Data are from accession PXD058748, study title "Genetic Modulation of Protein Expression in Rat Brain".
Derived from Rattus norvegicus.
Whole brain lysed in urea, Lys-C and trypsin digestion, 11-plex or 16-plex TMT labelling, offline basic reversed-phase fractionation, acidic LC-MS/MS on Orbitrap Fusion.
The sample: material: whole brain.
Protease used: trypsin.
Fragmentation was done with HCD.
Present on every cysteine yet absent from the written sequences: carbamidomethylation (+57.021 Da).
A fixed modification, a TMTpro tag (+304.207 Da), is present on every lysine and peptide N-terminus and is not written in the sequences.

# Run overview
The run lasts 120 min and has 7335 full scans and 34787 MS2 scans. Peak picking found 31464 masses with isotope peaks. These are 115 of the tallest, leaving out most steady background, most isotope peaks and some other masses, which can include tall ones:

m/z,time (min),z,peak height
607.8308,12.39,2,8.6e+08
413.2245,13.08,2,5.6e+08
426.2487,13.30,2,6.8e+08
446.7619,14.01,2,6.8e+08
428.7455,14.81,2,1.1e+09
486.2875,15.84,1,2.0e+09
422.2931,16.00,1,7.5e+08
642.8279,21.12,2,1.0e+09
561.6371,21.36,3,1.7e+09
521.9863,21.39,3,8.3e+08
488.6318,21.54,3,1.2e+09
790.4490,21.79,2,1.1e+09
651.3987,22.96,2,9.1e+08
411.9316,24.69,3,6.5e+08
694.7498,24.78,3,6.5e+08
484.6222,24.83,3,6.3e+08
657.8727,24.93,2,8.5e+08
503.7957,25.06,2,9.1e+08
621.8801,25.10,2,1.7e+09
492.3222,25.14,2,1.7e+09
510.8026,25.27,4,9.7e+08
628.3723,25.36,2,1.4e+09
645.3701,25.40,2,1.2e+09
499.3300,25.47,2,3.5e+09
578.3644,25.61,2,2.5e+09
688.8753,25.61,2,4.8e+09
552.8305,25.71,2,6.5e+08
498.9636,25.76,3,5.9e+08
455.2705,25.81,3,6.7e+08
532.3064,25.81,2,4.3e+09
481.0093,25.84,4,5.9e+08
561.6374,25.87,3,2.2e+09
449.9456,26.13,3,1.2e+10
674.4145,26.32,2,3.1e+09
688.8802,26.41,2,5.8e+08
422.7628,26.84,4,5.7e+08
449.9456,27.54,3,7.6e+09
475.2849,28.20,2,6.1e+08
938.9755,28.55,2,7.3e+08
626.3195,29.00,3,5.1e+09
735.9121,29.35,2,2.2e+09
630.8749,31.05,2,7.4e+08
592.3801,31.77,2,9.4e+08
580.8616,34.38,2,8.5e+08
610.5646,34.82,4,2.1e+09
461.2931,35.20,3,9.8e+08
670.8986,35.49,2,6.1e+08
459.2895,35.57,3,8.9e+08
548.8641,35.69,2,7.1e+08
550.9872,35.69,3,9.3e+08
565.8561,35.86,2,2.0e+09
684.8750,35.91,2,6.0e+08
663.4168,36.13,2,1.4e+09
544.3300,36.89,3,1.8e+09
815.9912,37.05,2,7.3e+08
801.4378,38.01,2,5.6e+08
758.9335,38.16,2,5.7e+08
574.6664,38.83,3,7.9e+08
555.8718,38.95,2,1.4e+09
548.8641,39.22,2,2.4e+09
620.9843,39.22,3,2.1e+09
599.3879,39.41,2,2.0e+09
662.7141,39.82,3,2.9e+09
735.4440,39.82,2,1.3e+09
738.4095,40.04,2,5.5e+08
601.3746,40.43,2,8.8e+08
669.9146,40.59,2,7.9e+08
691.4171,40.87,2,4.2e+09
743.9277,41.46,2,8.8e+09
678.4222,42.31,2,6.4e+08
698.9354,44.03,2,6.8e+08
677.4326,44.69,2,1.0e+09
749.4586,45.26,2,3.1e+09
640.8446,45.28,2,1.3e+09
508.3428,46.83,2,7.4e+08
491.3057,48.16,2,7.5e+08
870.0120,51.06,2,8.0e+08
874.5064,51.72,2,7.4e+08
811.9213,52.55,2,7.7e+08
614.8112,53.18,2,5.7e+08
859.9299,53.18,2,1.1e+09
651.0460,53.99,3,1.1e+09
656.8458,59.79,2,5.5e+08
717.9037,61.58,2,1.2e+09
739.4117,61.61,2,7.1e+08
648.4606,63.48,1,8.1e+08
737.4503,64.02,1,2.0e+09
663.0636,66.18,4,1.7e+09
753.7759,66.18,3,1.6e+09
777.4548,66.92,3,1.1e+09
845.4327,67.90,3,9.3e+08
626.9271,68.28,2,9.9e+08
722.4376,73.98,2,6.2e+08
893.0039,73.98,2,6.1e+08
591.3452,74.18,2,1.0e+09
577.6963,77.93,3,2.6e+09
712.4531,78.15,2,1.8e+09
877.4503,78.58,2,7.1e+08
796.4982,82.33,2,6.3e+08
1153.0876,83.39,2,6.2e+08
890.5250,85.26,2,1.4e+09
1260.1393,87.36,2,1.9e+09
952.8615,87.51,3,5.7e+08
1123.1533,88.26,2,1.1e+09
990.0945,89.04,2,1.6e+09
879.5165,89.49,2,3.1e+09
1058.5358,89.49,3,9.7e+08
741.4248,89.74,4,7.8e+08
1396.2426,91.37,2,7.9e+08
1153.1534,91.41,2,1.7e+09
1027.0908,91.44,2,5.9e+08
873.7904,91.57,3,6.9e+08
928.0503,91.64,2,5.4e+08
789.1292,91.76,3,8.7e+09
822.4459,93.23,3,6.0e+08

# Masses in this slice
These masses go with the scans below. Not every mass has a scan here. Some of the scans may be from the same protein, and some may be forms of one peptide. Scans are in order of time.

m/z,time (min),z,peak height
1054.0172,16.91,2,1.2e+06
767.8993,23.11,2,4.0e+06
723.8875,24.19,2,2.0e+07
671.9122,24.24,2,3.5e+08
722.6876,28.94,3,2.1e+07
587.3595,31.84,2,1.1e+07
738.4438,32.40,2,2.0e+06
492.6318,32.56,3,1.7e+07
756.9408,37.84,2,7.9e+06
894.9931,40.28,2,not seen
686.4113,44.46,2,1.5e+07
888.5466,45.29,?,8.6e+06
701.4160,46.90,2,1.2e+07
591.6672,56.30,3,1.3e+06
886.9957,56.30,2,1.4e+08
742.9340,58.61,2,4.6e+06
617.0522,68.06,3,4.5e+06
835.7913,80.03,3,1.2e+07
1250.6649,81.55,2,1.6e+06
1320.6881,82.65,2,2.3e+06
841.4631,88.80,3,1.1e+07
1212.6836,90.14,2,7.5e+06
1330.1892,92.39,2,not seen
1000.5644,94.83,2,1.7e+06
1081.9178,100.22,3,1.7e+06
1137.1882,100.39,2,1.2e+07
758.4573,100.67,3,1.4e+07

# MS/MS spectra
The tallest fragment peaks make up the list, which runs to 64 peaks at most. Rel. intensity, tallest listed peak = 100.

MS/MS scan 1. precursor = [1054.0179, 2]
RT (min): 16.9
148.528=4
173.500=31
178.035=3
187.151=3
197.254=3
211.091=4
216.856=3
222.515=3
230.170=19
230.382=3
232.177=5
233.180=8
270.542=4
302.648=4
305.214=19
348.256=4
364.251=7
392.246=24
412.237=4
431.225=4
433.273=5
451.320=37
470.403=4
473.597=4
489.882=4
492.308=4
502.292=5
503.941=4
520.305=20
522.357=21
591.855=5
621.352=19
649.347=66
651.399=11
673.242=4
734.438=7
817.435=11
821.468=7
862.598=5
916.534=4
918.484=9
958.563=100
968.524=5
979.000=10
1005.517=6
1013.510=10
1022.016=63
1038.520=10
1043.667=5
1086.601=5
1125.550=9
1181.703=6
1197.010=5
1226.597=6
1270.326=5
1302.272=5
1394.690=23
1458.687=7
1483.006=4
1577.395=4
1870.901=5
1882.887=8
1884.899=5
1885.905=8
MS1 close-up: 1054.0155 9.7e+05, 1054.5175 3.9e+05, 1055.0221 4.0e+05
Peak labels: y1 +K 451.32, y2 +A 522.36, y3 +E 651.40, y11 1458.69, b1 +S 392.25, b2 +Q 520.31, b3 +E 649.35, b5 +PA 817.44, b6 +T 918.48, b7 +S 1005.52, y4-CH4SO 734.44, y5-CH4SO 821.47, y7-CH4SO 1038.52, y8-CH4SO 1125.55, y9-CH4SO 1226.60, y11-CH4SO 1394.69, b2-H2O 502.29, a1 364.25, a2 492.31, a3 621.35, prec-CH4SO++ 1022.02, cleaved tag 305.21
Possible identities:
1) SQEPATSGCSM[Oxidation]EAK [0.99]
Source protein: Centrosomal protein 170 (Cep170, A0A0G2K315)

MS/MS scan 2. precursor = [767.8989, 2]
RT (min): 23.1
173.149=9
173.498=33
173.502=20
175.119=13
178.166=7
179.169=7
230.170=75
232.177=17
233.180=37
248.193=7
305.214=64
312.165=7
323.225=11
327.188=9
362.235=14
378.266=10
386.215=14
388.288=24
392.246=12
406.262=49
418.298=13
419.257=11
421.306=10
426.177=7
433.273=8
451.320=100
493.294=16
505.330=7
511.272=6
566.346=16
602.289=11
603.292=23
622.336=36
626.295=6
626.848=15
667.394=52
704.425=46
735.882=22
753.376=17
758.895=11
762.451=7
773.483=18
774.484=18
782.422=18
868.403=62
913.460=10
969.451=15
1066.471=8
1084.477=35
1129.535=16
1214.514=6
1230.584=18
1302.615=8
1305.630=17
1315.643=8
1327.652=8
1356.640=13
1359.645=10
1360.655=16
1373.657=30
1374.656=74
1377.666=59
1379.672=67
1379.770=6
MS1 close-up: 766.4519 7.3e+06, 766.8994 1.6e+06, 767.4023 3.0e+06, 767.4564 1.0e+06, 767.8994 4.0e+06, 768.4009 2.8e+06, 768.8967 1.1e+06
Peak labels: y1 +K 451.32, y2 +D 566.35, y3 +T 667.39, y4 +D 782.42, y5 +M 913.46, y7 +SE 1129.54, b1 +T 406.26, b2 +S 493.29, b3 +E 622.34, b4 +M 753.38, b5 +D 868.40, b6 +T 969.45, b7 +D 1084.48, b7-H2O 1066.47, a1 378.27, prec-H2O++ 758.90, cleaved tag 305.21
Possible identities:
1) TSEMDTDK [0.99]
Source protein: 60S ribosomal export protein NMD3 (Nmd3, F6PUQ7)

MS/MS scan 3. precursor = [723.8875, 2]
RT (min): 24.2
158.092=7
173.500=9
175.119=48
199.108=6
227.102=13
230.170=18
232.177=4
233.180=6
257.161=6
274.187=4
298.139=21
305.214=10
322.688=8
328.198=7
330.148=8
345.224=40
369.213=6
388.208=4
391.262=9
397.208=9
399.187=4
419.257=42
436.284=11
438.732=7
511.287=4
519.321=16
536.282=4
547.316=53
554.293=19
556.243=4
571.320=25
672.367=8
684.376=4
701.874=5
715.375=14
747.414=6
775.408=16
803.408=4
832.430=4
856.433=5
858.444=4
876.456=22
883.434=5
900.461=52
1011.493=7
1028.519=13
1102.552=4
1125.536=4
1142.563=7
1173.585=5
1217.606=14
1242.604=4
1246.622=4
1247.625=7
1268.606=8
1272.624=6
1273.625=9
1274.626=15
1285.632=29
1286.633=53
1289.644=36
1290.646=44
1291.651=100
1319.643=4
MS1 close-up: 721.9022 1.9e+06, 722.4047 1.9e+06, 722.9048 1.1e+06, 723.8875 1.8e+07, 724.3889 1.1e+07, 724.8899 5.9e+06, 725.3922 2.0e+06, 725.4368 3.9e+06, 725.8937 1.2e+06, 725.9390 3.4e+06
Peak labels: y1 +R 175.12, y2 +V 274.19, y3 +A 345.22, y5 +PE 571.32, y6 +T 672.37, y7 +M 803.41, y8 +P 900.46, y9 +Q 1028.52, b1 +N 419.26, b2 +Q 547.32, b4 +PM 775.41, b5 +T 876.46, b7 +PE 1102.55, b8 +A 1173.59, y1-NH3 158.09, y2-NH3 257.16, y3-NH3 328.20, y5-NH3 554.29, y8-NH3 883.43, y9-NH3 1011.49, b5-H2O 858.44, a1 391.26, a2 519.32, a4 747.41, prec-NH3++ 715.38, int. TP 199.11, int. PE 227.10, int. PEA 298.14, int. PMT 330.15, int. PEAV 397.21, int. TPEA 399.19, int. PMTPE 556.24, cleaved tag 305.21
Possible identities:
1) NQPMTPEAVR [0.99]
Source protein: Peroxisomal multifunctional enzyme type 2 (Hsd17b4, P97852)

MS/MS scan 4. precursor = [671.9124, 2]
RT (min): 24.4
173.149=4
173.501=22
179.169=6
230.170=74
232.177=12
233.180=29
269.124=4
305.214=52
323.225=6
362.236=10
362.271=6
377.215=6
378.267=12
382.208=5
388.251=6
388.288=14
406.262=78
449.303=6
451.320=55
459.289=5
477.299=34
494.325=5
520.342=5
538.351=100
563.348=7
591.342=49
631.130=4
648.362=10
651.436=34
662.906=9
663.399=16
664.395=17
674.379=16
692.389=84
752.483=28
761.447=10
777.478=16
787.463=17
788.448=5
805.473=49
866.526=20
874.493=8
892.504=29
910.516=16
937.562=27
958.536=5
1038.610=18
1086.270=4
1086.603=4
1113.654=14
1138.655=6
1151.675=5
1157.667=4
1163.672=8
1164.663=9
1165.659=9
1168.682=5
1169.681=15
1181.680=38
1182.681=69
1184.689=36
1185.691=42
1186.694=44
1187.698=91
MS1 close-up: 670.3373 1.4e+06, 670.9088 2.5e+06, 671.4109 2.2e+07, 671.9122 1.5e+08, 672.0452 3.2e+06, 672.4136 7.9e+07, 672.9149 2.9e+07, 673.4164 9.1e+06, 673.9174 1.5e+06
Peak labels: y1 +K 451.32, y2 +S 538.35, y3 +I 651.44, y4 +T 752.48, y5 +N 866.53, y6 +A 937.56, b1 +T 406.26, b2 +A 477.30, b3 +N 591.34, b4 +T 692.39, b5 +I 805.47, b6 +S 892.50, y2-H2O 520.34, b2-H2O 459.29, b4-H2O 674.38, b5-H2O 787.46, b5-NH3 788.45, b6-H2O 874.49, a1 378.27, a2 449.30, a3 563.35, a4 664.40, a5 777.48, prec-H2O++ 662.91, prec-NH3++ 663.40, cleaved tag 305.21
Possible identities:
1) TANTISK [0.99]
Source protein: Protein kinase C beta type (Prkcb, P68403)

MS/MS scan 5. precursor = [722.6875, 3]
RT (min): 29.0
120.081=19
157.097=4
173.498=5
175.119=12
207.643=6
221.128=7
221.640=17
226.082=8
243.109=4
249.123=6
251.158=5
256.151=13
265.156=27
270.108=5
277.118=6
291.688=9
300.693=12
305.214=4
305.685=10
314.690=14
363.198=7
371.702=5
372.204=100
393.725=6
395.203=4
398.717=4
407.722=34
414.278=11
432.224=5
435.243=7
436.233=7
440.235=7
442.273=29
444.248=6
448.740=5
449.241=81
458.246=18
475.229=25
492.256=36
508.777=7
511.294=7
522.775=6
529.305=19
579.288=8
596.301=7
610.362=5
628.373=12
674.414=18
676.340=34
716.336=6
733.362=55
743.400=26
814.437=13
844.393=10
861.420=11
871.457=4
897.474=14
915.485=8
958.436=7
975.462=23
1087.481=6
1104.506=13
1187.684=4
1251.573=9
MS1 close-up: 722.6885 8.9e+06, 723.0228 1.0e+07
Peak labels: y1 +R 175.12, y3 +GY 395.20, y4 +P 492.26, y5 +S 579.29, y6 +P 676.34, y7 +G 733.36, y8 +Q 861.42, y9 +N 975.46, y10 +E 1104.51, y11 +F 1251.57, b1 +H 442.27, b1++ 221.64, b2 +S 529.31, b2++ 265.16, b3 +V 628.37, b3++ 314.69, b4 +D 743.40, b4++ 372.20, b5 +A 814.44, b5++ 407.72, b6 +T 915.49, b6++ 458.25, b8++ +FE 596.30, y4-NH3 475.23, y7-NH3 716.34, y8-NH3 844.39, y9-NH3 958.44, y10-NH3 1087.48, b2-H2O 511.29, b2-H2O++ 256.15, b3-H2O 610.36, b3-H2O++ 305.69, b4-H2O++ 363.20, b5-H2O++ 398.72, b6-H2O 897.47, b6-H2O++ 449.24, b7-H2O++ 522.78, a1 414.28, int. TF-CO 221.13, int. NQ 243.11, int. TF 249.12, int. FE 277.12, immonium F 120.08, cleaved tag 305.21
Possible identities:
1) HSVDATFENQGPSPGYR [0.99]
Source protein: Voltage-dependent P/Q-type calcium channel subunit alpha-1A (Cacna1a, P54282)

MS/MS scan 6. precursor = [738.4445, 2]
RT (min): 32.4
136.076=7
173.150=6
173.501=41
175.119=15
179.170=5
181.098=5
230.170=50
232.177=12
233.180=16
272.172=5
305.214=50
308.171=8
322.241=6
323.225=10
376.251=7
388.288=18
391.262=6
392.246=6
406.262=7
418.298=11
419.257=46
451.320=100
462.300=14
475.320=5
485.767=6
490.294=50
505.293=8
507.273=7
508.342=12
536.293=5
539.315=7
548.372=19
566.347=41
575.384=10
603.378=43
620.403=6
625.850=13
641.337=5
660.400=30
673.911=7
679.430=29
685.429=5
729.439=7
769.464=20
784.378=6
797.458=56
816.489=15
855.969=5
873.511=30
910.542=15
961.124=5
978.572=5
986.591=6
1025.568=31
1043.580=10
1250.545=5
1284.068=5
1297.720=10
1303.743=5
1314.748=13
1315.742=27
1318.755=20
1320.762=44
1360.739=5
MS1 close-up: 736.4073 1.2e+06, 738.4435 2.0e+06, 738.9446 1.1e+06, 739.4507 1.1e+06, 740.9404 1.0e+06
Peak labels: y1 +K 451.32, y2 +D 566.35, y3 +I 679.43, y4 +H 816.49, y5 +G 873.51, y6 +L 986.59, b1 +N 419.26, b2 +A 490.29, b3 +L 603.38, b4 +G 660.40, b5 +H 797.46, b6 +I 910.54, b7 +D 1025.57, a1 391.26, a2 462.30, a3 575.38, a5 769.46, prec-H2O++ 729.44, int. LGH 308.17, cleaved tag 305.21
Possible identities:
1) NALGHIDK [0.99]
Source protein: Centrosomal protein 170 (Cep170, A0A0G2K315)

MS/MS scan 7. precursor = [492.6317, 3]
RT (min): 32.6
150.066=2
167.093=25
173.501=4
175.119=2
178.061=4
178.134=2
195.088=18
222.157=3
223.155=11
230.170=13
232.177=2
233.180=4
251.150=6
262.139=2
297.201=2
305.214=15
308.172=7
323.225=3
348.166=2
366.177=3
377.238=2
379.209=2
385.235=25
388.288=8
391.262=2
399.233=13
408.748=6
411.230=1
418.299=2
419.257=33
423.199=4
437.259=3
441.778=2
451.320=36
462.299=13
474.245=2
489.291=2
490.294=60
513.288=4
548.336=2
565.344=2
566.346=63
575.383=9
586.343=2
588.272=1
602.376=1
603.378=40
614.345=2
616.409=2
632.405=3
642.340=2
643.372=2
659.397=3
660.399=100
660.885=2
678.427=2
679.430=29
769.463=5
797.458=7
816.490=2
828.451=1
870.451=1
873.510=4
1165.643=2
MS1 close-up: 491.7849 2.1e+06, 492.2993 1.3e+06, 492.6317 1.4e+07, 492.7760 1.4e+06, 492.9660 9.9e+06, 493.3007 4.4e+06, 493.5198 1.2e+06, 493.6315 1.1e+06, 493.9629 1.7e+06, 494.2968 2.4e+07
Same neutral mass as scan 6, in a different charge state and at about the same time. The peaks in common include scan 6's b3, b4, b5, y1, y2, y3, y4 and y5.
Peak labels: y1 +K 451.32, y2 +D 566.35, y3 +I 679.43, y4 +H 816.49, y4++ 408.75, y5 +G 873.51, y5++ 437.26, b1 +N 419.26, b2 +A 490.29, b3 +L 603.38, b4 +G 660.40, b5 +H 797.46, b5++ 399.23, b7++ +ID 513.29, y2-H2O 548.34, b4-NH3 643.37, a1 391.26, a2 462.30, a3 575.38, a4 632.41, a5 769.46, int. GH-CO 167.09, int. GH 195.09, int. HI-CO 223.16, int. HI 251.15, int. LGH 308.17, int. HID 366.18, int. ALGH 379.21, int. GHID 423.20, cleaved tag 305.21
Possible identities:
1) NALGHIDK [0.99]
Source protein: Centrosomal protein 170 (Cep170, A0A0G2K315)

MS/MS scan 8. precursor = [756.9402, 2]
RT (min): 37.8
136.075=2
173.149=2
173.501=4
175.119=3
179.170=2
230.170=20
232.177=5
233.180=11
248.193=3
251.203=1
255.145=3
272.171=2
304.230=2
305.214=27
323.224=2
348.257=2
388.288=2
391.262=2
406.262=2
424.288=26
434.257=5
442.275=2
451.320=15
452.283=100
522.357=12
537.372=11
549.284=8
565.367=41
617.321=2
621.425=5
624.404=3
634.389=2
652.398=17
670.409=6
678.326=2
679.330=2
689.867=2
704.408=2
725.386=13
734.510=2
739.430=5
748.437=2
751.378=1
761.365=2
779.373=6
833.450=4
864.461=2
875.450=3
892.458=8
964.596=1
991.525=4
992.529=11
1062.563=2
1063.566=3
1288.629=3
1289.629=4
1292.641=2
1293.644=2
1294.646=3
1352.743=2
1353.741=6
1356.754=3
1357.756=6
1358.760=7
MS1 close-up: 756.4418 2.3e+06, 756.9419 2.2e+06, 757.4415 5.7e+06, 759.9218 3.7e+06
Peak labels: y1 +K 451.32, y2 +A 522.36, y3 +V 621.43, y4 +L 734.51, y6 +ET 964.60, b1 +E 434.26, b2 +D 549.28, b3 +E 678.33, b4 +T 779.37, b5 +L 892.46, b6 +V 991.53, b7 +A 1062.56, b4-H2O 761.37, a1 406.26, a4 751.38, a5 864.46, cleaved tag 305.21
Possible identities:
1) EDETLVAK [0.99]
Source protein: Selenoprotein O (Selenoo, B2GVA1)

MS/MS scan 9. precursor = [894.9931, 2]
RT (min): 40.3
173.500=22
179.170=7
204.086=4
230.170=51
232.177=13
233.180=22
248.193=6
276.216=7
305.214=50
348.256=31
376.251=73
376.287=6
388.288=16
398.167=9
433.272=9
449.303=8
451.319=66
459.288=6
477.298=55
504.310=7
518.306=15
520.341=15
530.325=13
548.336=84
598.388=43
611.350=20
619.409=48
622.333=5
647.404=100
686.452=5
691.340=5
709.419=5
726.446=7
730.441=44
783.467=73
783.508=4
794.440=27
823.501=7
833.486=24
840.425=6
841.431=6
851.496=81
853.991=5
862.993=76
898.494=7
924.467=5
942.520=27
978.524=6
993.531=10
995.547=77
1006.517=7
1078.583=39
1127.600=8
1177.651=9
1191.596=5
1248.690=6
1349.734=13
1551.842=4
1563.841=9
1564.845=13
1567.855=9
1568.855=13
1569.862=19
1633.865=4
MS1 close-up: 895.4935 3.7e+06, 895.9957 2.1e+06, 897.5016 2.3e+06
Peak labels: y1 +K 451.32, y2 +F 598.39, y3 +Q 726.45, y4 +G 783.47, y5 +D 898.49, y6 +P 995.55, b1 +A 376.25, b2 +T 477.30, b3 +A 548.34, b4 +V 647.40, b5 +M[Oxidation] 794.44, b7 +PD 1006.52, b9 +GQ 1191.60, y3-NH3 709.42, y6-NH3 978.52, y7-CH4SO 1078.58, y8-CH4SO 1177.65, y9-CH4SO 1248.69, y10-CH4SO 1349.73, b2-H2O 459.29, b3-H2O 530.33, b5-CH4SO 730.44, b7-CH4SO 942.52, b9-CH4SO 1127.60, a1 348.26, a2 449.30, a3 520.34, a4 619.41, prec-CH4SO++ 862.99, int. PDGQ 398.17, cleaved tag 305.21
Possible identities:
1) ATAVM[Oxidation]PDGQFK [0.99]
Source protein: Peroxiredoxin-1 (Prdx1, Q63716)

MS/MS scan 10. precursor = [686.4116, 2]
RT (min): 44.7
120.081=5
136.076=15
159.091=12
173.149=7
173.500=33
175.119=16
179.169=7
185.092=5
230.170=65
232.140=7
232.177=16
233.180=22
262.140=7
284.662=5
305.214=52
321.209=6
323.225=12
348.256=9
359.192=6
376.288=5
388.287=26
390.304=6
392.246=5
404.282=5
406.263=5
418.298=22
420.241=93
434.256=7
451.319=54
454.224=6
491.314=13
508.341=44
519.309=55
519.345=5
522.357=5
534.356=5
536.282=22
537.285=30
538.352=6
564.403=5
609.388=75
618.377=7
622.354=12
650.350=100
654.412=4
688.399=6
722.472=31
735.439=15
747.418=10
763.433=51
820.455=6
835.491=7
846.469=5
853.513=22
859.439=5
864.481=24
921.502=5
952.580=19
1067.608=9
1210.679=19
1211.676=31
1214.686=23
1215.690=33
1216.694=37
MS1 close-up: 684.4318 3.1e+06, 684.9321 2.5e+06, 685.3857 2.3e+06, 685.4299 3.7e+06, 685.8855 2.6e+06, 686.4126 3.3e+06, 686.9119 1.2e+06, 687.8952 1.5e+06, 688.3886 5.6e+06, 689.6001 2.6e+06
Peak labels: y1 +K 451.32, y2 +G 508.34, y3 +T 609.39, y4 +I 722.47, y5 +M 853.51, y6 +V 952.58, b1 +D 420.24, b2 +V 519.31, b3 +M 650.35, b4 +I 763.43, b5 +T 864.48, b6 +G 921.50, b5-H2O 846.47, a1 392.25, a2 491.31, a3 622.35, a4 735.44, cleaved tag 305.21
Possible identities:
1) DVMITGK [0.99]
Source protein: Plexin-B2 (Plxnb2, A6K7K6)

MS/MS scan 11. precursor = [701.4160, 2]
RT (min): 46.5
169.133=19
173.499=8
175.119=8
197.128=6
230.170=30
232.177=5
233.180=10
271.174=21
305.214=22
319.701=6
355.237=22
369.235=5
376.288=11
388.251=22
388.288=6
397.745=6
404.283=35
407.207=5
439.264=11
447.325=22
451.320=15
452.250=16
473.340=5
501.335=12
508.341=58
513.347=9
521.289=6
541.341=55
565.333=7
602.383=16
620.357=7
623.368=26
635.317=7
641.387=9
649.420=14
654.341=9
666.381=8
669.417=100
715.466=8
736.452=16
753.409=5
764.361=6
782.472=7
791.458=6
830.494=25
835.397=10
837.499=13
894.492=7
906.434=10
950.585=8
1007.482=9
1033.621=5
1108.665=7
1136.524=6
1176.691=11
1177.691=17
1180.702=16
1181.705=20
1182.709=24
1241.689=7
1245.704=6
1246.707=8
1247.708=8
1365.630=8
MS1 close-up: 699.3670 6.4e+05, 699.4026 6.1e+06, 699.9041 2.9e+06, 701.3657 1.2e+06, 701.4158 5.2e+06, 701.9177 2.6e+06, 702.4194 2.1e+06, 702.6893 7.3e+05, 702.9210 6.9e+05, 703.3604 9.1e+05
Peak labels: y1 +K 451.32, y2 +G 508.34, y3 +D 623.37, y4 +I 736.45, y5 +T 837.50, y6 +I 950.59, b1 +M[Oxidation] 452.25, b2 +I 565.33, b3 +T 666.38, b5 +ID 894.49, b2-CH4SO 501.34, b3-CH4SO 602.38, b4-CH4SO 715.47, b5-CH4SO 830.49, prec-CH4SO++ 669.42, cleaved tag 305.21
Possible identities:
1) M[Oxidation]ITIDGK [0.99]
Source protein: Ras-related protein Rab-2A (Rab2a, P05712)

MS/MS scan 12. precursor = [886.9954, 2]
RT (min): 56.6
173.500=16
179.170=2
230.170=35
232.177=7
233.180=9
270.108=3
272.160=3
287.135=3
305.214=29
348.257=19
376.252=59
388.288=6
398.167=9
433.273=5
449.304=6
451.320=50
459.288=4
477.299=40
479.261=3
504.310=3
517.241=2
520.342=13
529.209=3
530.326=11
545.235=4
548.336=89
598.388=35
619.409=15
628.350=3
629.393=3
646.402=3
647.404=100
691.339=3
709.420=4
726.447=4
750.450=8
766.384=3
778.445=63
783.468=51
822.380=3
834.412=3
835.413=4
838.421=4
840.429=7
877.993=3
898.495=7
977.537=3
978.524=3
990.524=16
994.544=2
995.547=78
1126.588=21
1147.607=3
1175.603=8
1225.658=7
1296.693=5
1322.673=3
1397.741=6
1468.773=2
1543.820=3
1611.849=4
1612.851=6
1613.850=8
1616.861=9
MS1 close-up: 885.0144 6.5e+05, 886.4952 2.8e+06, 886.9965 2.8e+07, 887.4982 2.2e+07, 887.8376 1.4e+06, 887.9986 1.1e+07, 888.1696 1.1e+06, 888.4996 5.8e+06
Compared with scan 9, this peptide measures about 16.00 Da lighter. The peaks in common include scan 9's b3, b4, y1, y2, y3, y4, y5 and y6. Shifted by that mass: scan 9's b5 to 778.45, b7 to 990.52, b9 to 1175.60.
Peak labels: y1 +K 451.32, y2 +F 598.39, y3 +Q 726.45, y4 +G 783.47, y5 +D 898.50, y6 +P 995.55, y7 +M 1126.59, y8 +V 1225.66, y9 +A 1296.69, y10 +T 1397.74, b1 +A 376.25, b2 +T 477.30, b3 +A 548.34, b4 +V 647.40, b5 +M 778.45, b7 +PD 990.52, b9 +GQ 1175.60, b10 +F 1322.67, y3-NH3 709.42, y6-H2O 977.54, y6-NH3 978.52, b2-H2O 459.29, b3-H2O 530.33, b4-H2O 629.39, a1 348.26, a2 449.30, a3 520.34, a4 619.41, a5 750.45, a9 1147.61, prec-H2O++ 877.99, int. PDG 270.11, int. TAV 272.16, int. PDGQ 398.17, int. PDGQF 545.24, cleaved tag 305.21
Possible identities:
1) ATAVMPDGQFK [0.99]
Source protein: Peroxiredoxin-1 (Prdx1, Q63716)

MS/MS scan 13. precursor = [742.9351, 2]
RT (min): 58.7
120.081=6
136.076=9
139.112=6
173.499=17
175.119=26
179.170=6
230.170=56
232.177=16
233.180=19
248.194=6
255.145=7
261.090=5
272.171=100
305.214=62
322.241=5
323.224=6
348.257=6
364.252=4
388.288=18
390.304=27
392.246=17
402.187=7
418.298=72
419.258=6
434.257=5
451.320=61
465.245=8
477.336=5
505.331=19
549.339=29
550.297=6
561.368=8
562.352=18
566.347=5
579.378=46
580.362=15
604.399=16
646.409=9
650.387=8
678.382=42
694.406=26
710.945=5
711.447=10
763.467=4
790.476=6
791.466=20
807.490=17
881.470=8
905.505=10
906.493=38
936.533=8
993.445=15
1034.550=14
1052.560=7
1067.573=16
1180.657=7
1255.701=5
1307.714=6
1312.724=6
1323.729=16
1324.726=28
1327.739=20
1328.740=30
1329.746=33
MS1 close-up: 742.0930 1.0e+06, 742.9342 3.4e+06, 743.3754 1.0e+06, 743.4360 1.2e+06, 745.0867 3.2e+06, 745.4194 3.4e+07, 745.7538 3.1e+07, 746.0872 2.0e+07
Peak labels: y1 +K 451.32, y2 +Q 579.38, y3 +D 694.41, y4 +I 807.49, y5 +E 936.53, y6 +M 1067.57, b1 +L 418.30, b2 +M 549.34, b3 +E 678.38, b4 +I 791.47, b5 +D 906.49, b6 +Q 1034.55, y2-H2O 561.37, y2-NH3 562.35, a1 390.30, a3 650.39, a4 763.47, cleaved tag 305.21
Possible identities:
1) LMEIDQK [0.99]
Source protein: Engulfment and cell motility 1 (Elmo1, G8CYZ7)

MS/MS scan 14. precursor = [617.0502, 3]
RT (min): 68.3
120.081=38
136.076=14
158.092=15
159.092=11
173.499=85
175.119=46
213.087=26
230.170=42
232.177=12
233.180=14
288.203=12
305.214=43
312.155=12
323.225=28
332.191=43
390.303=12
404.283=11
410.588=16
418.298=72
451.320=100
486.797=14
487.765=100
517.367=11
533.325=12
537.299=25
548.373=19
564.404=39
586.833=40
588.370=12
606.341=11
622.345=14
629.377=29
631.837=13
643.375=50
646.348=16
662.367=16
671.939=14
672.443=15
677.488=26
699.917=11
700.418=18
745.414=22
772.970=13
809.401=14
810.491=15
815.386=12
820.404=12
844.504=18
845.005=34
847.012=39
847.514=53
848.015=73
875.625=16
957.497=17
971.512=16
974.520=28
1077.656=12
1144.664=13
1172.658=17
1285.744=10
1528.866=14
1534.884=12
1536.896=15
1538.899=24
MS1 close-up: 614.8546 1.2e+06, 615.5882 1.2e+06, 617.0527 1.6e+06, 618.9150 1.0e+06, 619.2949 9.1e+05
Peak labels: y1 +K 451.32, y2 +I 564.40, y3 +L 677.49, y5 +VV 875.63, y9++ 671.94, b3++ +SDR 332.19, b6 +VPD 974.52, b6++ 487.77, b7++ +V 537.30, b8 +V 1172.66, b8++ 586.83, b9 +L 1285.74, b9++ 643.38, b10++ +I 699.92, b3-NH3 646.35, b4-NH3 745.41, b6-NH3 957.50, a8 1144.66, int. VPD 312.16, cleaved tag 305.21, y9++ iso1 672.44
Possible identities:
1) SDRVPDVVLIK [0.99]
Source protein: 60S ribosomal export protein NMD3 (Nmd3, F6PUQ7)

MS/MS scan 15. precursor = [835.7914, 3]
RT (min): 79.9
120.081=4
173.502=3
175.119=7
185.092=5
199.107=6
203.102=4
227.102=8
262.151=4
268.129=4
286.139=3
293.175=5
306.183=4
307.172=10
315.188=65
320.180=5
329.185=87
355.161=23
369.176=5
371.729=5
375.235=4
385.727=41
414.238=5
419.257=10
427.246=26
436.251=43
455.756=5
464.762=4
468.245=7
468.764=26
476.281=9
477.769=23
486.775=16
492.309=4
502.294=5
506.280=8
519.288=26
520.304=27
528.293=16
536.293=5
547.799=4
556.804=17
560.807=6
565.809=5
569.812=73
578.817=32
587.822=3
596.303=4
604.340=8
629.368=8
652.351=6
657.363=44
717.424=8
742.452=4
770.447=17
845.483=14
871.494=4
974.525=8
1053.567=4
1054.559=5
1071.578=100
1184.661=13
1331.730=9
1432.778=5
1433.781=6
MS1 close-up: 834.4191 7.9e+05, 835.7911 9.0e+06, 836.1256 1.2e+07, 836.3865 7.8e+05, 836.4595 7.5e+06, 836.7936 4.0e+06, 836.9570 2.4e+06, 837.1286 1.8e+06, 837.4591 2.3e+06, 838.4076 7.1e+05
Peak labels: y1 +R 175.12, y2 +S 262.15, y3 +L 375.24, y4 +T 476.28, y5 +Q 604.34, y6 +I 717.42, y7 +Q 845.48, y8 +E 974.53, y9 +P 1071.58, y9++ 536.29, y10 +I 1184.66, y11 +F 1331.73, y12 +T 1432.78, b1 +N 419.26, b2 +T 520.30, b3 +H 657.36, b3++ 329.19, b4 +I 770.45, b4++ 385.73, b5 +T 871.49, b5++ 436.25, b6++ +T 486.78, b8++ +TT 587.82, y7-H2O++ 414.24, y9-H2O 1053.57, y9-NH3 1054.56, b2-H2O 502.29, b3-H2O++ 320.18, b5-H2O++ 427.25, b6-H2O++ 477.77, b7-H2O++ 528.29, b8-H2O++ 578.82, b9-H2O++ 652.35, a2 492.31, a3 629.37, a4 742.45, int. TT-H2O 185.09, int. PE-CO 199.11, int. TT 203.10, int. PE 227.10, int. PEQ 355.16, int. IPEQ 468.25, int. PEQIQ 596.30, immonium F 120.08, y12 iso1 1433.78
Possible identities:
1) NTHITTTTFIPEQIQTLSR [0.99]
Source protein: Glutamate receptor ionotropic, delta-2 (Grid2, Q63226)

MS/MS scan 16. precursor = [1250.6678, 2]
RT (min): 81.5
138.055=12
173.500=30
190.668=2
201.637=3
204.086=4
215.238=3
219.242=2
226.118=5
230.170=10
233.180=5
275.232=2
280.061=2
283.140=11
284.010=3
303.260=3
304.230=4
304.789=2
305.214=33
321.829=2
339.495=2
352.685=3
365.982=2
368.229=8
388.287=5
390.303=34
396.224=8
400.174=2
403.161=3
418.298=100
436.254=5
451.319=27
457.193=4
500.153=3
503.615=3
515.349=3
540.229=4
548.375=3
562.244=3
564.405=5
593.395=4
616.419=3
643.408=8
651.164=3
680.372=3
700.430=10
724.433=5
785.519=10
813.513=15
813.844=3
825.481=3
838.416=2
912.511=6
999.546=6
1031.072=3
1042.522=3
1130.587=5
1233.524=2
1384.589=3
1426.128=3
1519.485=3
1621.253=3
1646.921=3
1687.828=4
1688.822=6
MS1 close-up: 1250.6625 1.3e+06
Peak labels: y1 +K 451.32, y2 +L 564.41, y3 +C 724.43, y4 +T 825.48, y5 +S 912.51, y6 +S 999.55, y7 +M 1130.59, y12 1687.83, b1 +L 418.30, b2 +P 515.35, b3 +Q 643.41, b4 +G 700.43, b5 +L 813.51, a1 390.30, a5 785.52, int. PQ 226.12, int. PQG 283.14, int. PQGL 396.22, int. PTEE 457.19, cleaved tag 305.21, y12 iso1 1688.82
Possible identities:
1) LPQGLPTEETMSSTCLK [0.99]
Source protein: Large ribosomal subunit protein uL30m (Mrpl30, P0C2C1)

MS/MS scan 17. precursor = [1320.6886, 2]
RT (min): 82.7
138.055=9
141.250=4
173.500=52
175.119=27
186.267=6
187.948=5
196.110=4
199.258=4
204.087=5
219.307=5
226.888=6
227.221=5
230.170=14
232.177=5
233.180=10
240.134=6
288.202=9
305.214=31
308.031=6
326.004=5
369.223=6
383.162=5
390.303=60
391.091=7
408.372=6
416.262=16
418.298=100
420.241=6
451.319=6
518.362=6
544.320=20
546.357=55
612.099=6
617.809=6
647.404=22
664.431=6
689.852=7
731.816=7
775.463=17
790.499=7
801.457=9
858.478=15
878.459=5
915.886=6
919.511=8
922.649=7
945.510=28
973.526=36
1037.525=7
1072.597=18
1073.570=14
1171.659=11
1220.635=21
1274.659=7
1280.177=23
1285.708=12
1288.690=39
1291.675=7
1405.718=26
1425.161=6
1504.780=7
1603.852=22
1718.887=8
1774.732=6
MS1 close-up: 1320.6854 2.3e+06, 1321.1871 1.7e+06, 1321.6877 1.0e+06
Peak labels: y1 +R 175.12, y2 +L 288.20, y4 +GA 416.26, y5 +Q 544.32, y8 +GSI 801.46, y9 +G 858.48, y10 +S 945.51, y11 +Q 1073.57, y12 +F 1220.64, y13 +A 1291.68, y14 +N 1405.72, y15 +V 1504.78, y16 +V 1603.85, y17 +D 1718.89, b1 +I 418.30, b2 +Q 546.36, b3 +T 647.40, b4 +Q 775.46, b6 +M[Oxidation]D 1037.53, y13-NH3 1274.66, b6-CH4SO 973.53, b7-CH4SO 1072.60, b8-CH4SO 1171.66, b9-CH4SO 1285.71, a1 390.30, a2 518.36, prec-CH4SO++ 1288.69, cleaved tag 305.21
Possible identities:
1) IQTQM[Oxidation]DVVNAFQSGGSIQGALR [0.99]
Source protein: Isoform D of Plasma membrane calcium-transporting ATPase 1 (Atp2b1, P11505-1) (or a close relative)

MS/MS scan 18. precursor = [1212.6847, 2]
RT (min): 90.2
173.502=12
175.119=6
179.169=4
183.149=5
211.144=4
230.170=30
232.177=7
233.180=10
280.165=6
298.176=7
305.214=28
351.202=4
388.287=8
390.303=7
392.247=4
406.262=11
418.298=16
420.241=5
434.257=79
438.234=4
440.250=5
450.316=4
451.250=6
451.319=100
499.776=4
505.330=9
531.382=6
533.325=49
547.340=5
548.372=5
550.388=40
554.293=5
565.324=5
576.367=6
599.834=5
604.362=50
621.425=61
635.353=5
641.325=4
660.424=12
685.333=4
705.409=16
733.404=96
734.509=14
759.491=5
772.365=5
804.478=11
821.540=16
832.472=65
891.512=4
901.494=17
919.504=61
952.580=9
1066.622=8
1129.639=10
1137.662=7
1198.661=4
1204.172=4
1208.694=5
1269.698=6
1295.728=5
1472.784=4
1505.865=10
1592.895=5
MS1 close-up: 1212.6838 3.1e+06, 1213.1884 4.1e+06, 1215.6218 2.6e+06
Peak labels: y1 +K 451.32, y2 +V 550.39, y3 +A 621.43, y4 +I 734.51, y5 +S 821.54, y6 +M 952.58, y7 +N 1066.62, y8 +A 1137.66, y9 +A 1208.69, y10 +S 1295.73, y12 +PL 1505.87, y13 +S 1592.90, b1 +E 434.26, b2 +V 533.33, b3 +A 604.36, b4 +E 733.40, b5 +V 832.47, b6 +S 919.50, b8 +PL 1129.64, b12 1472.78, b6-H2O 901.49, b9-H2O 1198.66, b10-H2O 1269.70, a1 406.26, a2 505.33, a3 576.37, a4 705.41, a5 804.48, a6 891.51, prec-NH3++ 1204.17, int. PL-CO 183.15, int. PL 211.14, int. SPL-H2O 280.17, int. SPL 298.18, int. PLSAA 440.25, int. PLSAAN 554.29, cleaved tag 305.21
Possible identities:
1) EVAEVSPLSAANMSIAVK [0.99]
Source protein: Voltage-dependent P/Q-type calcium channel subunit alpha-1A (Cacna1a, P54282)

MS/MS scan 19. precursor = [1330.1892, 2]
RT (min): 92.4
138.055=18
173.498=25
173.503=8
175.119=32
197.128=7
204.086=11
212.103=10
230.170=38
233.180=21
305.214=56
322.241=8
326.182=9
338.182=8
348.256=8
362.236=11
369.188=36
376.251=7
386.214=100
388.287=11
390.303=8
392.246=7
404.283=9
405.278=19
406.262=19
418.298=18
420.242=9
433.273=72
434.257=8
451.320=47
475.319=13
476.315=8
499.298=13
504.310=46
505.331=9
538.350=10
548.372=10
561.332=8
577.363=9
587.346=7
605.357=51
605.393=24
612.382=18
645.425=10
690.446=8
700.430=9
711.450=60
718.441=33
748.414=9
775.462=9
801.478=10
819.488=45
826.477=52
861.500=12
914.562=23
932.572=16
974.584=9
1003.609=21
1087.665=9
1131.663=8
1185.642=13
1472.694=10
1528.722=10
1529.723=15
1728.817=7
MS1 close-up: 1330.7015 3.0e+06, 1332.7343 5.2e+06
Peak labels: y1 +R 175.12, y3 +PN 386.21, y4 +I 499.30, y5 +L 612.38, y6 +V 711.45, y7 +D 826.48, y13 1528.72, b1 +Q 433.27, b2 +A 504.31, b3 +T 605.36, b4 +L 718.44, b5 +T 819.49, b6 +L 932.57, b7 +A 1003.61, b8 +Q 1131.66, y3-NH3 369.19, b3-H2O 587.35, b4-H2O 700.43, b5-H2O 801.48, b6-H2O 914.56, a1 405.28, a2 476.32, a3 577.36, a4 690.45, int. PN 212.10, cleaved tag 305.21, y13 iso1 1529.72
Possible identities:
1) QATLTLAQGPSCWDDVLIPNR [0.99]
Source protein: E3 ubiquitin-protein ligase parkin (Prkn, Q9JK66)

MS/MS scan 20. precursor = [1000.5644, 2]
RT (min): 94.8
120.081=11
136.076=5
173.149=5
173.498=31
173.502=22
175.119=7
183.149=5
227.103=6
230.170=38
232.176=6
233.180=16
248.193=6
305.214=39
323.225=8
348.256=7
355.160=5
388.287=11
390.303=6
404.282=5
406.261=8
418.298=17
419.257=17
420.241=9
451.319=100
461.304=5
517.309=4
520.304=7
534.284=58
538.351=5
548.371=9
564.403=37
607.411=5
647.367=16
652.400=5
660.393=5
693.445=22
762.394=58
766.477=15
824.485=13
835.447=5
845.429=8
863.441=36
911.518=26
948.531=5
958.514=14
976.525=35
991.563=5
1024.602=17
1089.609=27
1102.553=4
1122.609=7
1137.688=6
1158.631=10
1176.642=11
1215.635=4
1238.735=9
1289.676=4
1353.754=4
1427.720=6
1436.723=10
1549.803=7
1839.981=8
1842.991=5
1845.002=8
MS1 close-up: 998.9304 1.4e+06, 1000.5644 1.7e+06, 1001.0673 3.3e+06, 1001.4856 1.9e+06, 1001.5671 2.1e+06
Peak labels: y1 +K 451.32, y2 +I 564.40, y3 +E 693.45, y4 +M 824.49, y5 +S 911.52, y6 +L 1024.60, y7 +L 1137.69, y8 +T 1238.74, y9 +D 1353.75, b1 +N 419.26, b2 +D 534.28, b3 +L 647.37, b4 +D 762.39, b5 +T 863.44, b6 +L 976.53, b7 +L 1089.61, b8 +S 1176.64, b10 +ME 1436.72, b11 +I 1549.80, b5-H2O 845.43, b6-H2O 958.51, b8-H2O 1158.63, b9-H2O 1289.68, a5 835.45, a6 948.53, prec-H2O++ 991.56, cleaved tag 305.21
Possible identities:
1) NDLDTLLSMEIK [0.99]
Source protein: Engulfment and cell motility 1 (Elmo1, G8CYZ7)

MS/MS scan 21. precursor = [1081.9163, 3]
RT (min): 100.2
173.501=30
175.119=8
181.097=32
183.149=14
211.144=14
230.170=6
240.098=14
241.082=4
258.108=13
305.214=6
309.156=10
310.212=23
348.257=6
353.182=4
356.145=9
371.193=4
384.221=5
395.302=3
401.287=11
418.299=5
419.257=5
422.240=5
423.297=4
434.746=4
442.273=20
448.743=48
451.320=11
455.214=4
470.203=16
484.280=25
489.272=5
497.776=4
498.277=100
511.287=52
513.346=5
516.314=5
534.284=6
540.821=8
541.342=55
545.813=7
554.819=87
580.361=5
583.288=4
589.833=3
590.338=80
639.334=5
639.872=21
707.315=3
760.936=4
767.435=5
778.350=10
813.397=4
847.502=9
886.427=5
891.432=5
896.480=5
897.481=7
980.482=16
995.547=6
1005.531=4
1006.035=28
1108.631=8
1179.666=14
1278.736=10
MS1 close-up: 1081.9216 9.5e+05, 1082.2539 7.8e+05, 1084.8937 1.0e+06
Peak labels: b1 +H 442.27, b2 +V 541.34, b4 +PE 767.44, b4++ 384.22, b5 +E 896.48, b5++ 448.74, b6 +V 995.55, b6++ 498.28, b7 +L 1108.63, b7++ 554.82, b8 +A 1179.67, b8++ 590.34, b9 +V 1278.74, b9++ 639.87, b11++ +LE 760.94, y6-CH4SO 511.29, y10-CH4SO 980.48, b6-H2O++ 489.27, b7-H2O++ 545.81, a2 513.35, int. PI-CO 183.15, int. PI 211.14, int. EQ-H2O 240.10, int. EQ 258.11, int. PIV 310.21, int. LEQ-H2O 353.18, int. PEE 356.15, int. LEQ 371.19, int. PIVL 423.30, int. VPEE 455.21, int. PAWD 470.20, int. PEEVLA 639.33, cleaved tag 305.21
Possible identities:
1) HVPEEVLAVLEQEPIVLPAWDPM[Oxidation]GALA [0.90]
Source protein: Bleomycin hydrolase (Blmh, P70645)

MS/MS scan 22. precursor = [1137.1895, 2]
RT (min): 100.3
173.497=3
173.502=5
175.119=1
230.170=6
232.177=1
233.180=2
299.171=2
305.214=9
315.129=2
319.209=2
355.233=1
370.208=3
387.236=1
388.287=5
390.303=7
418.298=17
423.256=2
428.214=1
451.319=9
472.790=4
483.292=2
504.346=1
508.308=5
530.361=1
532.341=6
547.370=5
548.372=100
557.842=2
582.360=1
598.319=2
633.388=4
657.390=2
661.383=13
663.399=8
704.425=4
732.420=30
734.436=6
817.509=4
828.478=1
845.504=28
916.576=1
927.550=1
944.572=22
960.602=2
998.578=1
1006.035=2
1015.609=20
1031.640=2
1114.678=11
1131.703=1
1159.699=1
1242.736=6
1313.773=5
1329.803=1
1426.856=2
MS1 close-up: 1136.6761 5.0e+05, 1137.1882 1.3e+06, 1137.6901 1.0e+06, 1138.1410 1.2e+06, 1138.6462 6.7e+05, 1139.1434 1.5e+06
Peak labels: y1 +K 451.32, y2 +P 548.37, y3 +D 663.40, y4 +A 734.44, y6 +II 960.60, y7 +A 1031.64, y8 +Q 1159.70, y10 +AV 1329.80, b1 +I 418.30, b2 +N 532.34, b3 +E 661.38, b4 +A 732.42, b5 +I 845.50, b6 +V 944.57, b7 +A 1015.61, b8 +V 1114.68, b9 +Q 1242.74, b10 +A 1313.77, b11 +I 1426.86, y2-H2O 530.36, b5-NH3 828.48, b6-NH3 927.55, b7-NH3 998.58, a1 390.30, a2 504.35, a3 633.39, a4 704.43, a5 817.51, a6 916.58, int. AVQ 299.17, int. NEA 315.13, int. AIVA 355.23, int. AVQA 370.21, int. NEAI 428.21, cleaved tag 305.21
Possible identities:
1) INEAIVAVQAIIADPK [0.99]
Source protein: RNA transcription, translation and transport factor protein (Rtraf, Q6QI16)

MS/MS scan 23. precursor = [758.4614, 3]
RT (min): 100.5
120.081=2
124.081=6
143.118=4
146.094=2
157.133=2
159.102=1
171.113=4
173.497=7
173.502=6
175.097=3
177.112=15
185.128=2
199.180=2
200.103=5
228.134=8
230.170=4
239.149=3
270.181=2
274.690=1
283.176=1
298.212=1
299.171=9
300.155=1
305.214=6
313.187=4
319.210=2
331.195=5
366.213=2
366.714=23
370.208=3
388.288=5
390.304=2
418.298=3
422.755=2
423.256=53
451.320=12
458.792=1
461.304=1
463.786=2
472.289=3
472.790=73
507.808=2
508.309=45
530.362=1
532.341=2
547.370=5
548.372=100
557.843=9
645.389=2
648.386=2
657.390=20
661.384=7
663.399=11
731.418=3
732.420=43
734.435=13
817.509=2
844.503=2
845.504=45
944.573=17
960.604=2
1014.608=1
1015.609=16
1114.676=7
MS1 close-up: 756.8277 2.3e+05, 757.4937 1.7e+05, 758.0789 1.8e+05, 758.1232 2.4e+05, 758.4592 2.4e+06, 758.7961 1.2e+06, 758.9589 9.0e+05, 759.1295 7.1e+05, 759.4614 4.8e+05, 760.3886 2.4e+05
Same neutral mass as scan 22, in a different charge state and at about the same time. Recurring here: scan 22's b6, b7, b8, y1, y2, y3, y4 and y6.
Peak labels: y1 +K 451.32, y2 +P 548.37, y2++ 274.69, y3 +D 663.40, y4 +A 734.44, y6 +II 960.60, b1 +I 418.30, b2 +N 532.34, b3 +E 661.38, b4 +A 732.42, b5 +I 845.50, b6 +V 944.57, b7 +A 1015.61, b8 +V 1114.68, y2-H2O 530.36, y3-H2O 645.39, y6-NH3++ 472.29, y7-NH3 1014.61, y7-NH3++ 507.81, a1 390.30, a5 817.51, int. VA-CO 143.12, int. AI-CO 157.13, int. VA 171.11, int. AI 185.13, int. QA 200.10, int. VQ 228.13, int. VAV 270.18, int. AII 298.21, int. AVQ 299.17, int. IAD 300.16, int. QAI 313.19, int. AVQA 370.21, cleaved tag 305.21
Possible identities:
1) INEAIVAVQAIIADPK [0.99]
Source protein: RNA transcription, translation and transport factor protein (Rtraf, Q6QI16)

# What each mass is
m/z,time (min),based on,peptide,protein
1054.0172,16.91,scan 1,SQEPATSGCSM[Oxidation]EAK,Cep170
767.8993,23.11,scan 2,TSEMDTDK,Nmd3
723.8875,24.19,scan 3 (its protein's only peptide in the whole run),NQPMTPEAVR,Hsd17b4 (rests on one peptide)
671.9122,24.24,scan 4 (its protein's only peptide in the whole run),TANTISK,Prkcb (rests on one peptide)
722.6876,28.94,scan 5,HSVDATFENQGPSPGYR,Cacna1a
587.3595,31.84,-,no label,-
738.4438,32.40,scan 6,NALGHIDK,Cep170
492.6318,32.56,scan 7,NALGHIDK,Cep170
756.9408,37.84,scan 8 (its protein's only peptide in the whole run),EDETLVAK,Selenoo (rests on one peptide)
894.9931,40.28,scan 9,ATAVM[Oxidation]PDGQFK,Prdx1
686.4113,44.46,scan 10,DVMITGK,Plxnb2
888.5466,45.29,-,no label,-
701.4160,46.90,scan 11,M[Oxidation]ITIDGK,Rab2a
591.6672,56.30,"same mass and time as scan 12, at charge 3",ATAVMPDGQFK,Prdx1
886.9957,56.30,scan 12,ATAVMPDGQFK,Prdx1
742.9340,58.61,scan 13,LMEIDQK,Elmo1
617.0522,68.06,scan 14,SDRVPDVVLIK,Nmd3
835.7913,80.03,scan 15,NTHITTTTFIPEQIQTLSR,Grid2
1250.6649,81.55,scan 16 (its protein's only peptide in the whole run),LPQGLPTEETMSSTCLK,Mrpl30 (rests on one peptide)
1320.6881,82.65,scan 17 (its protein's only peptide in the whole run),IQTQM[Oxidation]DVVNAFQSGGSIQGALR,Atp2b1 (or a close relative) (rests on one peptide)
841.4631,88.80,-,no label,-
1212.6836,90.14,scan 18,EVAEVSPLSAANMSIAVK,Cacna1a
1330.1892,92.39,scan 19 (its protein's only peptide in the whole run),QATLTLAQGPSCWDDVLIPNR,Prkn (rests on one peptide)
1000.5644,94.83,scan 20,NDLDTLLSMEIK,Elmo1
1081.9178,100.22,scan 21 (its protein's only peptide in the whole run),HVPEEVLAVLEQEPIVLPAWDPM[Oxidation]GALA,Blmh (rests on one peptide)
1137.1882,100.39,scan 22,INEAIVAVQAIIADPK,Rtraf
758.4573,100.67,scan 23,INEAIVAVQAIIADPK,Rtraf

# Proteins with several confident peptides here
- Scans 1, 6 and 7: 2 peptides of Centrosomal protein 170 (Cep170, A0A0G2K315). These scans cover residues 203-216 and 822-829 of its 1650 residues.
- Scans 2 and 14: 2 peptides of 60S ribosomal export protein NMD3 (Nmd3, F6PUQ7). These scans cover residues 392-399 and 437-447 of its 545 residues.
- Scans 5 and 18: 2 peptides of Voltage-dependent P/Q-type calcium channel subunit alpha-1A (Cacna1a, P54282). These scans cover residues 747-764 and 1419-1435 of its 2212 residues.
- Scans 13 and 20: 2 peptides of Engulfment and cell motility 1 (Elmo1, G8CYZ7). These scans cover residues 21-27 and 699-710 of its 742 residues.